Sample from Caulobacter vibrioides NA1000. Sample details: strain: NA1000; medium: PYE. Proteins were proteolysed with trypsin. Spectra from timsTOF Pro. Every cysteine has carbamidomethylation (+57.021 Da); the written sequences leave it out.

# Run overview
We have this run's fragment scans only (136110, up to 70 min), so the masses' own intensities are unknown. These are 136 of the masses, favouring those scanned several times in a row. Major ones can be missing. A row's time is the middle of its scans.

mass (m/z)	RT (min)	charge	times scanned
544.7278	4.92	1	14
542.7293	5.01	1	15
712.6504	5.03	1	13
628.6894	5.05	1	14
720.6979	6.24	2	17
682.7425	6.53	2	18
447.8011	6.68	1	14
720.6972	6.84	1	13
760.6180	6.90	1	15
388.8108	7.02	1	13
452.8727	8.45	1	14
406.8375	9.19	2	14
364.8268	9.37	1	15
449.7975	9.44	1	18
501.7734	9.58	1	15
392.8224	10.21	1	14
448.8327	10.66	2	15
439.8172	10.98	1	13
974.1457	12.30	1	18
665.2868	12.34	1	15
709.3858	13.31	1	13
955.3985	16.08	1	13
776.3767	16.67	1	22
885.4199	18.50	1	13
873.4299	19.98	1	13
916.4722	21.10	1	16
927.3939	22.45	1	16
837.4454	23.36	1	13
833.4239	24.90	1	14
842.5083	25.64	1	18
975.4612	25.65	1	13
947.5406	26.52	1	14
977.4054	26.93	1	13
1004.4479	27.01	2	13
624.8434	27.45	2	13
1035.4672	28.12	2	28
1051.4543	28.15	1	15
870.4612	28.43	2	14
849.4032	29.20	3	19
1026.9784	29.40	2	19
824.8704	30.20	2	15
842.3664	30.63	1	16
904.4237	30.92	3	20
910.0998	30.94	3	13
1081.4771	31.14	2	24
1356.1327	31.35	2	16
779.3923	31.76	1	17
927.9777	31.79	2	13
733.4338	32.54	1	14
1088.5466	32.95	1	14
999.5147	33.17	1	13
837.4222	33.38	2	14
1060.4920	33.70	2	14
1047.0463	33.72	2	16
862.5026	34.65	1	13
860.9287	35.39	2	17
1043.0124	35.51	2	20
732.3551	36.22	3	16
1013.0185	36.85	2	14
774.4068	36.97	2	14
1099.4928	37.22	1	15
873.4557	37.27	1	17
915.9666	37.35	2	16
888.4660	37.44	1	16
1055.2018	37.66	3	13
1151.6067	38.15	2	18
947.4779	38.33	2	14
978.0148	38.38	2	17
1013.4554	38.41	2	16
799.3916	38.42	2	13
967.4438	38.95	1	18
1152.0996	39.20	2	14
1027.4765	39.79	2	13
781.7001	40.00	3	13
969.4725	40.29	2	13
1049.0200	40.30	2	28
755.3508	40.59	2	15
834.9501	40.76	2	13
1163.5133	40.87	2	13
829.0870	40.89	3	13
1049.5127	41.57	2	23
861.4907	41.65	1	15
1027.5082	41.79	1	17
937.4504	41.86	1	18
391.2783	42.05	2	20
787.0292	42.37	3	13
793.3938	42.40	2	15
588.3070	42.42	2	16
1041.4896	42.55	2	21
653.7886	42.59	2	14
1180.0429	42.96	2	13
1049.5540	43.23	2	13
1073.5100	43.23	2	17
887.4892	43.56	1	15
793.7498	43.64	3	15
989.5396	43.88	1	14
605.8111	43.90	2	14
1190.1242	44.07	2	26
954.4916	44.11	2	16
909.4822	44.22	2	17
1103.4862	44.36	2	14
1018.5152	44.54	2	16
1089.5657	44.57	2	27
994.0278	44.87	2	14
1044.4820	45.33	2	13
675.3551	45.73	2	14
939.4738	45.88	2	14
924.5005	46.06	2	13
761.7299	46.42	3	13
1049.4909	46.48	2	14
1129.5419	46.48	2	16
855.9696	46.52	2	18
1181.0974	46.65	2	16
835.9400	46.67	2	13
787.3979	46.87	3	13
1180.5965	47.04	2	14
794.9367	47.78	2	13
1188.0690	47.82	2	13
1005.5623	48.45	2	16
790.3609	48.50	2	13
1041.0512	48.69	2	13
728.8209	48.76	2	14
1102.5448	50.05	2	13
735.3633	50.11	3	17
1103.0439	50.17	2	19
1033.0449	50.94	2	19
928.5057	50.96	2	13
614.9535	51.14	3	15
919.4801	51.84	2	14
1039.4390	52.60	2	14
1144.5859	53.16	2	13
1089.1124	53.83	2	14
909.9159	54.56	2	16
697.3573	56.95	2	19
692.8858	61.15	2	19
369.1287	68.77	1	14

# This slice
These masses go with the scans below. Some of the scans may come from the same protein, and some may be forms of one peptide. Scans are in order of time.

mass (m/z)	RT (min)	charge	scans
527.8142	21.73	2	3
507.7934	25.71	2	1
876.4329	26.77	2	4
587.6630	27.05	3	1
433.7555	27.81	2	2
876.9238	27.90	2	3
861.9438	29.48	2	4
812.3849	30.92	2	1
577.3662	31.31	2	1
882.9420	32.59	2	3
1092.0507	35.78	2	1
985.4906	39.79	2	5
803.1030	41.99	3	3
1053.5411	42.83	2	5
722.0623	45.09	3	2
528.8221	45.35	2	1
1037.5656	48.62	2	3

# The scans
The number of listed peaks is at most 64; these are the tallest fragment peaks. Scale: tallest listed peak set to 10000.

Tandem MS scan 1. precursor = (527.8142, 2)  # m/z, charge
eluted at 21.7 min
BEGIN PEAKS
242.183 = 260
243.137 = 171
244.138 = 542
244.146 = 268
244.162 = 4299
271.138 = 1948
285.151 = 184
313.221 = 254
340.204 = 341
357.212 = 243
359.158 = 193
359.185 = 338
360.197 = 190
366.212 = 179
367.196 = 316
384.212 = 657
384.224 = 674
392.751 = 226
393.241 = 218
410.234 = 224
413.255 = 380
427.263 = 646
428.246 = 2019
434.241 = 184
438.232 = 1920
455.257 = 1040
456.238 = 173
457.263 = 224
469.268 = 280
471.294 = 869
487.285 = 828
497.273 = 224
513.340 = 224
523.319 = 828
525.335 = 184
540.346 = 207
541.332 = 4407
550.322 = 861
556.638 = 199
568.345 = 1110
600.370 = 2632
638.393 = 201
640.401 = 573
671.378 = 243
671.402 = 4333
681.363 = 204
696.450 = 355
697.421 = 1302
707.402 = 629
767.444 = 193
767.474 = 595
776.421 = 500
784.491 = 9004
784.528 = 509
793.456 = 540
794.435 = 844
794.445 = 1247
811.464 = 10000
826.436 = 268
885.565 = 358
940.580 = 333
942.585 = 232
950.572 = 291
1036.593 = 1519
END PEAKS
What each peak is:
y2 244.162
b3 271.138
int AIK 313.221
b7-17(2+) 340.204
int IKD 357.212
b4-18 366.212
b4-17 367.196
b4 384.224
y7(2+) 392.751
a5 427.263
int AIKD 428.246
b5-17 438.232
b5 455.257
y4-18 469.268
y4 487.285
a6 540.346
b6 568.345
y5 600.370
y6 671.402
b7 696.450
y7-17 767.474
y7 784.491
b8-18 793.456
b8-17 794.445
b8 811.464
y9 940.580
Ranking:
1. NGVIAIKDPK [very high]
Protein: Lipoprotein (CCNA_02747, A0A0H3CD03)

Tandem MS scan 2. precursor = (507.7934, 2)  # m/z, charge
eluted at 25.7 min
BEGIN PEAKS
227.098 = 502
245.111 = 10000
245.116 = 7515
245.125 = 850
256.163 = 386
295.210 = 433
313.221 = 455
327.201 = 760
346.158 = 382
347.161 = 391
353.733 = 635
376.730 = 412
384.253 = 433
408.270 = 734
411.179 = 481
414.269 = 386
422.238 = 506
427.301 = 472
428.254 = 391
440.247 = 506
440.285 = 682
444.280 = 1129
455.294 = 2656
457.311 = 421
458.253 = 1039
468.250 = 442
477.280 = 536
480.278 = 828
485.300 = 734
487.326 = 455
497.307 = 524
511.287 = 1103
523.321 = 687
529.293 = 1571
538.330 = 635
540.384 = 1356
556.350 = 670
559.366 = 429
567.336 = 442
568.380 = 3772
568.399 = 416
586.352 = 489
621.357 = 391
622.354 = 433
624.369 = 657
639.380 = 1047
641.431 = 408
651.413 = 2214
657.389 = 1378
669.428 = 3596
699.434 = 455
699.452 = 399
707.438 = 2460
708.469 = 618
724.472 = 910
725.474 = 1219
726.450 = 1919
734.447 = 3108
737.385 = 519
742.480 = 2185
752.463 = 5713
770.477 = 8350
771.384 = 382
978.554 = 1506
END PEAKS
What each peak is:
y2-18 227.098
y2 245.111
int LAA 256.163
b3-18 295.210
b3 313.221
int LAAA 327.201
y3 346.158
b8-18(2+) 376.730
b4 384.253
a5 427.301
b5 455.294
a6 540.384
b6 568.380
a7 641.431
b7-18 651.413
b7 669.428
a8 742.480
b8-18 752.463
b8 770.477
Ranking:
1. KLAAALTTPE [very high]
Protein: Lipoprotein (CCNA_02747, A0A0H3CD03)

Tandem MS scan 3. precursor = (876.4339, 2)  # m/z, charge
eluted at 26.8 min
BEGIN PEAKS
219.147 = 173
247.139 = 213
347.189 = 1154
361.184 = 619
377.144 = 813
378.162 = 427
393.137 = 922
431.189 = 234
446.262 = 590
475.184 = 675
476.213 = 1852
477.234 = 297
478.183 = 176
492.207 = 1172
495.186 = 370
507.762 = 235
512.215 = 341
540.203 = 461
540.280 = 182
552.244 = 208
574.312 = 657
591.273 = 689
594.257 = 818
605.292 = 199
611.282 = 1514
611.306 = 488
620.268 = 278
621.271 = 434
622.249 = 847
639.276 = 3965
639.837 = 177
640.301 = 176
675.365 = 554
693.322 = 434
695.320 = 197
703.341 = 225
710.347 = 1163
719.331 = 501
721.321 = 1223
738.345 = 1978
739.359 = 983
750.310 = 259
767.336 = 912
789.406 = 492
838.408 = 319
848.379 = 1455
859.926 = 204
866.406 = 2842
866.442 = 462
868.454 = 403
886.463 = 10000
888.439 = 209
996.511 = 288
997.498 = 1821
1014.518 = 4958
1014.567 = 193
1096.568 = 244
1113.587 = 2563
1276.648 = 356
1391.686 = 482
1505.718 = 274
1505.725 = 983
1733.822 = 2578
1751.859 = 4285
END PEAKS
What each peak is:
a2 219.147
b2 247.139
y3 347.189
b3 361.184
int FND 377.144
int DYV 378.162
int NDY 393.137
y4 446.262
b4 476.213
int NDYV 492.207
y9(2+) 507.762
int PNTQV 540.280
y5 574.312
a5 611.282
b5-18 621.271
b5-17 622.249
b5 639.276
y6 675.365
a6 710.347
b6-17 721.321
b6 738.345
y7 789.406
a7 838.408
b7-18 848.379
b7 866.406
y8-18 868.454
y8 886.463
y9-18 996.511
y9-17 997.498
y9 1014.518
y10-17 1096.568
y10 1113.587
y11 1276.648
y12 1391.686
y13 1505.725
parent 1751.859
Ranking:
1. VFNDYVQPNTQVAEK [very high]
Protein: Lipoprotein (CCNA_02747, A0A0H3CD03)

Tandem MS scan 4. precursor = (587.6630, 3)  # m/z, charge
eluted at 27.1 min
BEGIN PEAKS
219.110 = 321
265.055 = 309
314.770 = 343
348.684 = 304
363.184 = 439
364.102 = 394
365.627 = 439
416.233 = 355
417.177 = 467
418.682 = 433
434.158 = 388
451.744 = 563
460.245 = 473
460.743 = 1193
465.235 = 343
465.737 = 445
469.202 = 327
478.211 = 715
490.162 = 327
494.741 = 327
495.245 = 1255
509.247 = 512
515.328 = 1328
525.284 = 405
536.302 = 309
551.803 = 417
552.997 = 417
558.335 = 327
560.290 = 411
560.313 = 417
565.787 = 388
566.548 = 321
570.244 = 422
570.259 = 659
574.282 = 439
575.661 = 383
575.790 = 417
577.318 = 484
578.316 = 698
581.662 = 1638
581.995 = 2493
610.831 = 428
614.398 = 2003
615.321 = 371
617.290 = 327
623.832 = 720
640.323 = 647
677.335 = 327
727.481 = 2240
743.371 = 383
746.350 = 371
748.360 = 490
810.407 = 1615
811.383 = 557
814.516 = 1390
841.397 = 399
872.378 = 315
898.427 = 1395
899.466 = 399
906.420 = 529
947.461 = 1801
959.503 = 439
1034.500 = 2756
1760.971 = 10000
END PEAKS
What each peak is:
b9-18(2+) 465.235
b10-17(2+) 509.247
y4 515.328
y9-17(2+) 525.284
b11-17(2+) 565.787
b6-17 577.318
parent-18(3+) 581.662
parent-17(3+) 581.995
y5 614.398
b12-17(2+) 615.321
b12(2+) 623.832
y6 727.481
b8 810.407
y7 814.516
b9 947.461
b10 1034.500
parent 1760.971
Ranking:
1. VGPRPSTDHSLVLLNR [high]
Protein: Uncharacterized protein (CCNA_00318, A0A0H3C499)

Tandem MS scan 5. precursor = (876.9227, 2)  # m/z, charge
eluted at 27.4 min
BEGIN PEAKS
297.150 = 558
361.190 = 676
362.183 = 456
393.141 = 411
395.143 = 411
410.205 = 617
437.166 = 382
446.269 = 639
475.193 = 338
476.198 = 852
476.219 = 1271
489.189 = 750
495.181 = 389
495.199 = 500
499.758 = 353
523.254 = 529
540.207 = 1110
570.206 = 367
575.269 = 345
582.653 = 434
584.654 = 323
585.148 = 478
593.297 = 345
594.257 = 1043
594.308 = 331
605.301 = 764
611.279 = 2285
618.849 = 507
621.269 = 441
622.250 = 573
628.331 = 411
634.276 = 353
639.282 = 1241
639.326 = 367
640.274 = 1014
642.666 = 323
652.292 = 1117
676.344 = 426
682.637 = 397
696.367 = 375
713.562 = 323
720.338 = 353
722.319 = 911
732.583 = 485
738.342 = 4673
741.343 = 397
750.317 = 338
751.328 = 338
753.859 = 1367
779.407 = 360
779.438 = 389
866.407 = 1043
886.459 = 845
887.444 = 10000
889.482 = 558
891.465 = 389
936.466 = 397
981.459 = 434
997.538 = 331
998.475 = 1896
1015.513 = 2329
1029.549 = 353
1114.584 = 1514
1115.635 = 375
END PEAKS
Compared with scan 3, this peptide measures about 0.98 Da heavier. Shared peaks include scan 3's b3, b4, b5, b6, b7 and y4. Moved by the same mass: that scan's y6 to 676.344, y8 to 887.444, y9 to 1015.513, y10 to 1114.584.
What each peak is:
b3 361.190
int NDY 393.141
y4 446.269
b4 476.219
b5-18 621.269
b5-17 622.250
b5 639.282
y11(2+) 639.326
y6 676.344
b6-18 720.338
b6 738.342
y13(2+) 753.859
b7 866.407
y8 887.444
y9-17 998.475
y9 1015.513
y10 1114.584
Ranking:
1. VFNDYVQPNTQ(+0.98)VAEK [moderate]
2. VFNDYVQPN(+0.98)TQVAEK [very low]
The site of the modification is ambiguous.
Protein: Lipoprotein (CCNA_02747, A0A0H3CD03)

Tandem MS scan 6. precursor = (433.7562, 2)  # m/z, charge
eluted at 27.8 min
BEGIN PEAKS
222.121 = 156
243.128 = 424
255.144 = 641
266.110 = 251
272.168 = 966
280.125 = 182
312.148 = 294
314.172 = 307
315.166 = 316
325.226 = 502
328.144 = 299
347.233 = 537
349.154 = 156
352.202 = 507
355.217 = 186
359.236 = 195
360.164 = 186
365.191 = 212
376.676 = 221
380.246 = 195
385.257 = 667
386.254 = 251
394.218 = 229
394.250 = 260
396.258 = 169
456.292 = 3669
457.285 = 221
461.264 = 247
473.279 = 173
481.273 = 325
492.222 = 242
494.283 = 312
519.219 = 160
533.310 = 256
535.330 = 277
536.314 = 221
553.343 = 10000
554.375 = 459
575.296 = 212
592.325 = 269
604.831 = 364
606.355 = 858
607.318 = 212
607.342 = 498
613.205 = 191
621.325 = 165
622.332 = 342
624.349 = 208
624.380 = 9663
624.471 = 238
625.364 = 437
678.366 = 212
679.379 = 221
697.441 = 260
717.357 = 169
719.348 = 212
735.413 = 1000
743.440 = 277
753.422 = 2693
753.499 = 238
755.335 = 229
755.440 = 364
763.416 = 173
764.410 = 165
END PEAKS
What each peak is:
y2-17 255.144
y2 272.168
b3 314.172
y3 385.257
y4 456.292
y5-17 536.314
y5 553.343
y6 624.380
y7-18 735.413
y7 753.422
Ranking:
1. LEAPALPR [very high]
Protein: Lipoprotein (CCNA_02747, A0A0H3CD03)

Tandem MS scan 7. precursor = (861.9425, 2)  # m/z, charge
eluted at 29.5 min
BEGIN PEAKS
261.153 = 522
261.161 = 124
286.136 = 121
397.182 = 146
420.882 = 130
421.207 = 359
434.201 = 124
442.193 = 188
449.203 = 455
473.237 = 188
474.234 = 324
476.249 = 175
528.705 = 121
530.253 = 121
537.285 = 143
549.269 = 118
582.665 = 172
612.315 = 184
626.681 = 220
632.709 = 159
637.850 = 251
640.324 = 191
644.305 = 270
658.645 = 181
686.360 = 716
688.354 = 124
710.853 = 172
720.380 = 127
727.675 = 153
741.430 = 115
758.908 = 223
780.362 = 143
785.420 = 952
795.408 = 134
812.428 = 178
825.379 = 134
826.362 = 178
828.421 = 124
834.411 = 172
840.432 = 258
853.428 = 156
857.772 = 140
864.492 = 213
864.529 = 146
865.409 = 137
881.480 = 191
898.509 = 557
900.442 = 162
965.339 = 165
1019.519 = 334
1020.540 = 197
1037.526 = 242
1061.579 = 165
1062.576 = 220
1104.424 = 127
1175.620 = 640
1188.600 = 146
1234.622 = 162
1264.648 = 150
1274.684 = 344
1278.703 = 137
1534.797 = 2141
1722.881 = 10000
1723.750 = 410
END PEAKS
What each peak is:
y2 261.153
b3 286.136
a4 421.207
b4 449.203
y4 473.237
int PYVN 474.234
b5-18 530.253
y5-17 612.315
y11(2+) 637.850
b6-18 644.305
y6 686.360
y12-17(2+) 710.853
y13-18(2+) 758.908
y7 785.420
b7 825.379
parent-17(2+) 853.428
y8-17 881.480
y8 898.509
b9-18 1019.519
b9 1037.526
y9 1061.579
y9 M+1 1062.576
y10 1175.620
y11 1274.684
y13 1534.797
parent 1722.881
Ranking:
1. TSPYVNYLVGRPDNK [very high]
Protein: Lipoprotein (CCNA_02747, A0A0H3CD03)

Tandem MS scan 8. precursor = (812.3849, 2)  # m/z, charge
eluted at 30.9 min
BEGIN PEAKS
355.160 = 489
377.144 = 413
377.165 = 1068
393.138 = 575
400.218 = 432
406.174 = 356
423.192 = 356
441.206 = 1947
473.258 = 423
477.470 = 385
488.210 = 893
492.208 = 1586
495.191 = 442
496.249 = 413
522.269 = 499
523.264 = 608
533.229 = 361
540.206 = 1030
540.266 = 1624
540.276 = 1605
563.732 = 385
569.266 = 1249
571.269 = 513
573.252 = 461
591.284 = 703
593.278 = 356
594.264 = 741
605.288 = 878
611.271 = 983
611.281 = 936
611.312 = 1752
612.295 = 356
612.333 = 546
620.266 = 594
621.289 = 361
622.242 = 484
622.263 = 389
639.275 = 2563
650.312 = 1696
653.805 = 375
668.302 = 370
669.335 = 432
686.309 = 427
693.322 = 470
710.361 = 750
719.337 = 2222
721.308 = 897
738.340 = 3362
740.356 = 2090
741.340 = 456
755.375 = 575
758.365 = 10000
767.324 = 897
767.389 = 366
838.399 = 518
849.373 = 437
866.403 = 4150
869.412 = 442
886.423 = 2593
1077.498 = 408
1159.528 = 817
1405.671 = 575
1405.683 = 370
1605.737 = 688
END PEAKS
Relative to scan 3, the neutral mass is about 128.10 Da lighter. The peaks in common include scan 3's b5, b6 and b7. Shifted by that mass: that scan's y8 to 758.365 (y7 here), y9 to 886.423 (y8 here).
What each peak is:
int FND 377.144
int NDY 393.138
int TQVA 400.218
int QPNT 441.206
int NDYV 492.208
int FNDY 540.206
int PNTQV 540.276
a5 611.281
int PNTQVA 611.312
b5 639.275
b6 738.340
y7-18 740.356
y7-17 741.340
y7 758.365
b7-17 849.373
b7 866.403
y8 886.423
b9 1077.498
b12 1405.671
Ranking:
1. VFNDYVQPNTQVAE [high]
Protein: Lipoprotein (CCNA_02747, A0A0H3CD03)

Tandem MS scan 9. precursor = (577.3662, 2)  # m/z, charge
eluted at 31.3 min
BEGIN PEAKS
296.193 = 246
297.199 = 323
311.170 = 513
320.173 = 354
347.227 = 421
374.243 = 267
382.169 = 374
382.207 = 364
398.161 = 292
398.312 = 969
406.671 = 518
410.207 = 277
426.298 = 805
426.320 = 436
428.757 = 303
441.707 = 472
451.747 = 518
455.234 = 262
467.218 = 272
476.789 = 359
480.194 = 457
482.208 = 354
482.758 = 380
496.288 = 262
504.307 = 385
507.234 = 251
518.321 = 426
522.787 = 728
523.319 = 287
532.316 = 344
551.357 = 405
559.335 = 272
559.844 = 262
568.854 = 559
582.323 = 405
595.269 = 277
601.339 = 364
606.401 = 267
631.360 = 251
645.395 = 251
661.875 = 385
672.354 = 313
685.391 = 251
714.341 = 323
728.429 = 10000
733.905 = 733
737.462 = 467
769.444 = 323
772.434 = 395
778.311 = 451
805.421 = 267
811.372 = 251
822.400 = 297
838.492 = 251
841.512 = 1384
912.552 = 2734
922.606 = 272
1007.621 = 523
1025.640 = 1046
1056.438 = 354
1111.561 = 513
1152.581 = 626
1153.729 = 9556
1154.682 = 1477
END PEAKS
What each peak is:
b3-17 296.193
int PVN 311.170
y3 347.227
int PVNA 382.207
b10(2+) 504.307
y5 532.316
parent-17(2+) 568.854
int PVNALS 582.323
y7 728.429
y8 841.512
y9 912.552
b10 1007.621
y10 1025.640
parent 1153.729
Ranking:
1. KLAIPVNALSK [very high]
Protein: Uncharacterized protein (CCNA_00318, A0A0H3C499)

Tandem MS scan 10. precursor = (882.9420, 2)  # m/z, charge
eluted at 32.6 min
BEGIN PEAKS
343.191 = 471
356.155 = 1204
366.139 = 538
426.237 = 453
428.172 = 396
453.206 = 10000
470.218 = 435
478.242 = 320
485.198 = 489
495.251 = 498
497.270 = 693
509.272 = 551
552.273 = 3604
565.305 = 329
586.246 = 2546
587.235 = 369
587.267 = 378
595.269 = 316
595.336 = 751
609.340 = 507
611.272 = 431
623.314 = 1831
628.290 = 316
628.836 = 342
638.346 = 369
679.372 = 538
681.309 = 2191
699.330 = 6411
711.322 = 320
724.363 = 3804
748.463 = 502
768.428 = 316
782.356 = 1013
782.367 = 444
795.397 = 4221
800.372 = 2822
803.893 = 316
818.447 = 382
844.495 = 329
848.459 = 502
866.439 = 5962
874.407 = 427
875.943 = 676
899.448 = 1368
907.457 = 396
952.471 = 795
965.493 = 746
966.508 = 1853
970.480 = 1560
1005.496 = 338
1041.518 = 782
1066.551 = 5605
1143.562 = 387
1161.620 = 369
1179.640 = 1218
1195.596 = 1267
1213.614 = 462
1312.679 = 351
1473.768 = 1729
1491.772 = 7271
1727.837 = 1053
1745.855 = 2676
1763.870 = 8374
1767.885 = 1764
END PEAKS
What each peak is:
y3 356.155
y4 453.206
b5 485.198
y5 552.273
b6 586.246
y6 623.314
b7-18 681.309
b7 699.330
y7 724.363
b8-18 782.367
y8 795.397
b8 800.372
y16(2+) 803.893
y9 866.439
b9 899.448
b10-18 952.471
y10 965.493
b10 970.480
b11 1041.518
y11 1066.551
y12-18 1161.620
y12 1179.640
b13-18 1195.596
b13 1213.614
b14 1312.679
y15-18 1473.768
y15 1491.772
Ranking:
1. ASDPNTLTVAATAVPHAE [very high]
Protein: Lipoprotein (CCNA_02747, A0A0H3CD03)

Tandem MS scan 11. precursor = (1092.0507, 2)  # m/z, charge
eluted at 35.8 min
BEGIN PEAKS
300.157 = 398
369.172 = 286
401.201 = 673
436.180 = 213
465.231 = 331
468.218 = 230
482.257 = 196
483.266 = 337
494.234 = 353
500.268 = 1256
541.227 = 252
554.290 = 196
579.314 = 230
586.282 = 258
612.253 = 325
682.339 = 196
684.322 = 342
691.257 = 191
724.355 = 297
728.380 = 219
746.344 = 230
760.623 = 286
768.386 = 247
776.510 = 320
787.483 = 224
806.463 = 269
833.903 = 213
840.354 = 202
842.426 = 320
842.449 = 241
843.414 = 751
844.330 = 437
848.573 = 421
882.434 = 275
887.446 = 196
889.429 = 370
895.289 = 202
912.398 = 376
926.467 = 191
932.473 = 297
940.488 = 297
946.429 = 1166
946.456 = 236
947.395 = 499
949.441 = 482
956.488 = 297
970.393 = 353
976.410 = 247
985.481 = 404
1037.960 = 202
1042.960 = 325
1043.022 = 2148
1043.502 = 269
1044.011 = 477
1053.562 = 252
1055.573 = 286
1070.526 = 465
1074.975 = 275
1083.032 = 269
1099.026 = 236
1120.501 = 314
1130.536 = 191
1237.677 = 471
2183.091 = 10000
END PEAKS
What each peak is:
b4 401.201
b5-18 482.257
b5 500.268
b6-18 579.314
b8 768.386
y17-17(2+) 833.903
y17(2+) 842.426
b10 940.488
y9 946.429
y19(2+) 956.488
b11 1053.562
parent-18(2+) 1083.032
y11 1130.536
b13 1237.677
parent 2183.091
Ranking:
1. SIAEVPNGATIAIPNDASTEGR [high]
Protein: Lipoprotein (CCNA_02747, A0A0H3CD03)

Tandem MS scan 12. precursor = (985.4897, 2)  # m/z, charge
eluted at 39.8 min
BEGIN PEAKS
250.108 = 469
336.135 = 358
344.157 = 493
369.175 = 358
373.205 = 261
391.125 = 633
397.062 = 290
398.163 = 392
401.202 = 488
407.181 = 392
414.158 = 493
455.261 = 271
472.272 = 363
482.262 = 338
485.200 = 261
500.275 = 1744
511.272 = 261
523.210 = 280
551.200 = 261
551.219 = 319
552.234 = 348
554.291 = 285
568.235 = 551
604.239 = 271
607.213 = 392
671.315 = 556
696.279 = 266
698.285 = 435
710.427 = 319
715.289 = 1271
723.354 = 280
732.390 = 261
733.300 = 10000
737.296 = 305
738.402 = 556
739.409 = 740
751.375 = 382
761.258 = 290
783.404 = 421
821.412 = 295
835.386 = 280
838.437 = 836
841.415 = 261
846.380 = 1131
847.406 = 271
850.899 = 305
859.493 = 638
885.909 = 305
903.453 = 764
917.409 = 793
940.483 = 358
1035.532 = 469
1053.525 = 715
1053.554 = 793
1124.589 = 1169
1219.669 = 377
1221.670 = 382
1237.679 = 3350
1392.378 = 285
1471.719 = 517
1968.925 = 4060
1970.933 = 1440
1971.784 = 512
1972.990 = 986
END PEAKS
Compared with scan 11, the neutral mass is about 213.12 Da lighter. The peaks in common include that scan's b4, b5, b10, b11 and b13. Moved by the same mass: scan 11's y9 to 733.300 (y7 here), y11 to 917.409 (y9 here).
What each peak is:
y3 336.135
int NGAT 344.157
a4 373.205
b4 401.202
y4 407.181
b5-18 482.262
int PNDAS 485.200
b5 500.275
int PNGATI 554.291
y7-18 715.289
y7 733.300
b8-17 751.375
b9-18 821.412
y8 846.380
y9 917.409
b10 940.483
b11-18 1035.532
b11 1053.554
b12 1124.589
b13-18 1219.669
b13 1237.679
Ranking:
1. SIAEVPNGATIAIPNDASTE [high]
Protein: Lipoprotein (CCNA_02747, A0A0H3CD03)

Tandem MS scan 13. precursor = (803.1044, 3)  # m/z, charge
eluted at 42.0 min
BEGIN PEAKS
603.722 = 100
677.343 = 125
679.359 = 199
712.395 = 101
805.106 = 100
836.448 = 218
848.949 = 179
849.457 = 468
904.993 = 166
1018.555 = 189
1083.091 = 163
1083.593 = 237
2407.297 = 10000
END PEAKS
What each peak is:
y13(2+) 679.359
b7 712.395
y8 836.448
y17(2+) 904.993
y19(2+) 1018.555
parent 2407.297
Ranking:
1. DKGANLIPLQGVHVEPIGTYSAK [low]
Protein: Lipoprotein (CCNA_02747, A0A0H3CD03), if the peptide is right

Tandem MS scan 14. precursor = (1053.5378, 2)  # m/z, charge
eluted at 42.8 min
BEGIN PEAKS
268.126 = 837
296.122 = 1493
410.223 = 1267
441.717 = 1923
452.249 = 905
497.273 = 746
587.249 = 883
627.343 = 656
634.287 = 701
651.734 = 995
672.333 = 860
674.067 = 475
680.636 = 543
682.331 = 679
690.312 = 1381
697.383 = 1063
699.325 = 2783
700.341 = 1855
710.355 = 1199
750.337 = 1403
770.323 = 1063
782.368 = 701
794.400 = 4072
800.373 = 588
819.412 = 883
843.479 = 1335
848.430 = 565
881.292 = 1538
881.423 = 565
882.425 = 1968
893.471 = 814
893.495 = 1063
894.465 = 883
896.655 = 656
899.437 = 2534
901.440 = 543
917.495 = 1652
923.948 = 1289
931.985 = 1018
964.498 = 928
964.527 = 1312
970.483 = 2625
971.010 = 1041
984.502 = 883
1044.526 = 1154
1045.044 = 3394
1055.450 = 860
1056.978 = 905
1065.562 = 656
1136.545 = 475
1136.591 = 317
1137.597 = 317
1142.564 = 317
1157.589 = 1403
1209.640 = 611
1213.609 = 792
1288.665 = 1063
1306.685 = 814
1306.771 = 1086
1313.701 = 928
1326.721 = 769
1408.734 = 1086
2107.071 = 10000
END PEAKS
Compared with scan 10, the neutral mass is about 341.19 Da heavier. Recurring here: scan 10's b7, b8, b9, b10 and b13. Moved by the same mass: that scan's y4 to 794.400 (y7 here), y5 to 893.471 (y8 here), y6 to 964.498 (y9 here), y7 to 1065.562 (y10 here), y8 to 1136.591 (y11 here).
What each peak is:
b7 699.325
b8-18 782.368
y7 794.400
b8 800.373
b9-18 881.423
b9-17 882.425
y8 893.471
b9 899.437
y9 964.498
b10 970.483
b20-18(2+) 971.010
parent-18(2+) 1044.526
y10 1065.562
y11 1136.591
y11 M+1 1137.597
b12 1142.564
b13 1213.609
y13-18 1288.665
y13 1306.685
Ranking:
1. ASDPNTLTVAATAVPHAEVLE [high]
Protein: Lipoprotein (CCNA_02747, A0A0H3CD03)

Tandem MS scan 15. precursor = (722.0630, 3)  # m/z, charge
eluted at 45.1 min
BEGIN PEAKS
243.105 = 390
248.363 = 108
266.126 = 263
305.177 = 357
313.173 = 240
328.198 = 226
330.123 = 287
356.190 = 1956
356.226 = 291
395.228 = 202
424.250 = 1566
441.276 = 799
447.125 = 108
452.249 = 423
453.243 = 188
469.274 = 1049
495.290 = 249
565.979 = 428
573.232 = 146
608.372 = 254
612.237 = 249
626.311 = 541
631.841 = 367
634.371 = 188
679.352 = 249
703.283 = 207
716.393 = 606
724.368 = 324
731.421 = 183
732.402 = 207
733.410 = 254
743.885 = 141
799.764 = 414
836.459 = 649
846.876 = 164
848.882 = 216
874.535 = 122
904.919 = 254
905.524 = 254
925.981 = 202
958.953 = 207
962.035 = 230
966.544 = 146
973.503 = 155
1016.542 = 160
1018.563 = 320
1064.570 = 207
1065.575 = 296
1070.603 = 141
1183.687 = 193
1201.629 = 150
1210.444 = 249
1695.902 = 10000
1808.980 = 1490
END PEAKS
What each peak is:
b3 243.105
y3 305.177
a4 328.198
b4 356.190
b5-17 452.249
b5 469.274
int PLQGV 495.290
y6 626.311
y13(2+) 679.352
parent-17(3+) 716.393
y8 836.459
y19(2+) 1018.563
y10 1064.570
y11 1201.629
y16 1695.902
y17 1808.980
Ranking:
1. GANLIPLQGVHVEPIGTYSAK [very high]
Protein: Lipoprotein (CCNA_02747, A0A0H3CD03)

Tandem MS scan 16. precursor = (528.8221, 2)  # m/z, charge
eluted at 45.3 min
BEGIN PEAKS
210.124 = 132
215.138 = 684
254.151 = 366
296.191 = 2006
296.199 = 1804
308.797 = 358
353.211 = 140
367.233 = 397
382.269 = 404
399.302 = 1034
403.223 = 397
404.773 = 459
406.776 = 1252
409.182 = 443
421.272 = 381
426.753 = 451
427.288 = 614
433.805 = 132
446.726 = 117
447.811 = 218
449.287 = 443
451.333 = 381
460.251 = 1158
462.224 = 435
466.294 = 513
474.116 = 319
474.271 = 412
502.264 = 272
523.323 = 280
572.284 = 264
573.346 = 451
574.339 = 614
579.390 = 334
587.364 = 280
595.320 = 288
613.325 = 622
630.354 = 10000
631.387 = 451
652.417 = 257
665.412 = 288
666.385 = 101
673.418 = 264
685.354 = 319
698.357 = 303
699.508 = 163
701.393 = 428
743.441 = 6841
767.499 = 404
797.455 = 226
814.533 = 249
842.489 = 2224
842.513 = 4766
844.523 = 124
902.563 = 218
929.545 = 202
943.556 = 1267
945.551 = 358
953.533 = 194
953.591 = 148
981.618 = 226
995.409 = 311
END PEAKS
What each peak is:
b3-18 296.199
b4 427.288
y4 460.251
b5-18 466.294
y5 573.346
b6-18 579.390
y6-17 613.325
y6 630.354
y7 743.441
b8 767.499
y9 943.556
Ranking:
1. ILSLGLVADR [very high]
Protein: Chemotaxis protein CheW (CA606_06390, A0A290MIV6)

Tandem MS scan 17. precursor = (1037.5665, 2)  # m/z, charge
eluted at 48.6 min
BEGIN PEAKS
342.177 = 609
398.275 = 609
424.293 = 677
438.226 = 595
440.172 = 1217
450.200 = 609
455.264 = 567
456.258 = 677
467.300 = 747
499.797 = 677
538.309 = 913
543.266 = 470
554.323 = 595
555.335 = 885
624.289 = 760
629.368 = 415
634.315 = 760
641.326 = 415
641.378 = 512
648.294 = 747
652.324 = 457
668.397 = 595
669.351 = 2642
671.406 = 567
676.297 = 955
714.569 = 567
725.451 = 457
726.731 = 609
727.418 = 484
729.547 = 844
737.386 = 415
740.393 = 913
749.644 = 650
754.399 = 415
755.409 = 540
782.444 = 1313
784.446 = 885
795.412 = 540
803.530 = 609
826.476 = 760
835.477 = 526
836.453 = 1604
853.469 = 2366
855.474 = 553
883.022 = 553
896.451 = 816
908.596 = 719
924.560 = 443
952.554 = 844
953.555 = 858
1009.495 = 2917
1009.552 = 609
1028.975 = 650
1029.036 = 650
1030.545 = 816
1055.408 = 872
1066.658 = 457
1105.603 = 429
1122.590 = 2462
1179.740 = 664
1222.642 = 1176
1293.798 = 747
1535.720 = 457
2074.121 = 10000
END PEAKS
What each peak is:
int NQV 342.177
int TNYA 450.200
b4 455.264
b5 554.323
b6-17 652.324
b6 669.351
b7 782.444
b8-18 835.477
b8-17 836.453
b8 853.469
a9 924.560
b9 952.554
b9 M+1 953.555
y9 1009.495
parent-17(2+) 1029.036
y10 1122.590
parent 2074.121
Ranking:
1. VLNQVDLAVINTNYALDAK [high]
Protein: Lipoprotein (CCNA_02747, A0A0H3CD03)

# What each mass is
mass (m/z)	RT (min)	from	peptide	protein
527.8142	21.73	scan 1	NGVIAIKDPK	Lipoprotein (A0A0H3CD03)
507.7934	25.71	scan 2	KLAAALTTPE	Lipoprotein (A0A0H3CD03)
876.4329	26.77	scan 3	VFNDYVQPNTQVAEK	Lipoprotein (A0A0H3CD03)
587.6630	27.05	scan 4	VGPRPSTDHSLVLLNR	Uncharacterized protein (A0A0H3C499)
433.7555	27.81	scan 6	LEAPALPR	Lipoprotein (A0A0H3CD03)
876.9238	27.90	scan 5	VFNDYVQPNTQ(+0.98)VAEK (site uncertain)	Lipoprotein (A0A0H3CD03)
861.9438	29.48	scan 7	TSPYVNYLVGRPDNK	Lipoprotein (A0A0H3CD03)
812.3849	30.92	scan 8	VFNDYVQPNTQVAE	Lipoprotein (A0A0H3CD03)
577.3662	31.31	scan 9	KLAIPVNALSK	Uncharacterized protein (A0A0H3C499)
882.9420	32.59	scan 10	ASDPNTLTVAATAVPHAE	Lipoprotein (A0A0H3CD03)
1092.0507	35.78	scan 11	SIAEVPNGATIAIPNDASTEGR	Lipoprotein (A0A0H3CD03)
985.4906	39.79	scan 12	SIAEVPNGATIAIPNDASTE	Lipoprotein (A0A0H3CD03)
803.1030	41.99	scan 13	DKGANLIPLQGVHVEPIGTYSAK (uncertain)	Lipoprotein (A0A0H3CD03), if the peptide is right
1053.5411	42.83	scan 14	ASDPNTLTVAATAVPHAEVLE	Lipoprotein (A0A0H3CD03)
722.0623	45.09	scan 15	GANLIPLQGVHVEPIGTYSAK	Lipoprotein (A0A0H3CD03)
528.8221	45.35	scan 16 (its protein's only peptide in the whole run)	ILSLGLVADR	Chemotaxis protein CheW (A0A290MIV6) (rests on one peptide)
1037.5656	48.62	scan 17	VLNQVDLAVINTNYALDAK	Lipoprotein (A0A0H3CD03)

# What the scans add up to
- Scans 1, 2, 3, 5, 6, 7, 8, 10, 11, 12, 14, 15 and 17: 12 peptides of Lipoprotein (CCNA_02747, A0A0H3CD03). These scans cover residues 29-49, 66-80, 101-121, 124-145, 153-162, 183-209, 223-237 and 244-253 of its 270 residues. Scan 13 may belong here too.
- Scans 4 and 9: 2 peptides of Uncharacterized protein (CCNA_00318, A0A0H3C499). These scans cover residues 59-74 and 150-160 of its 319 residues.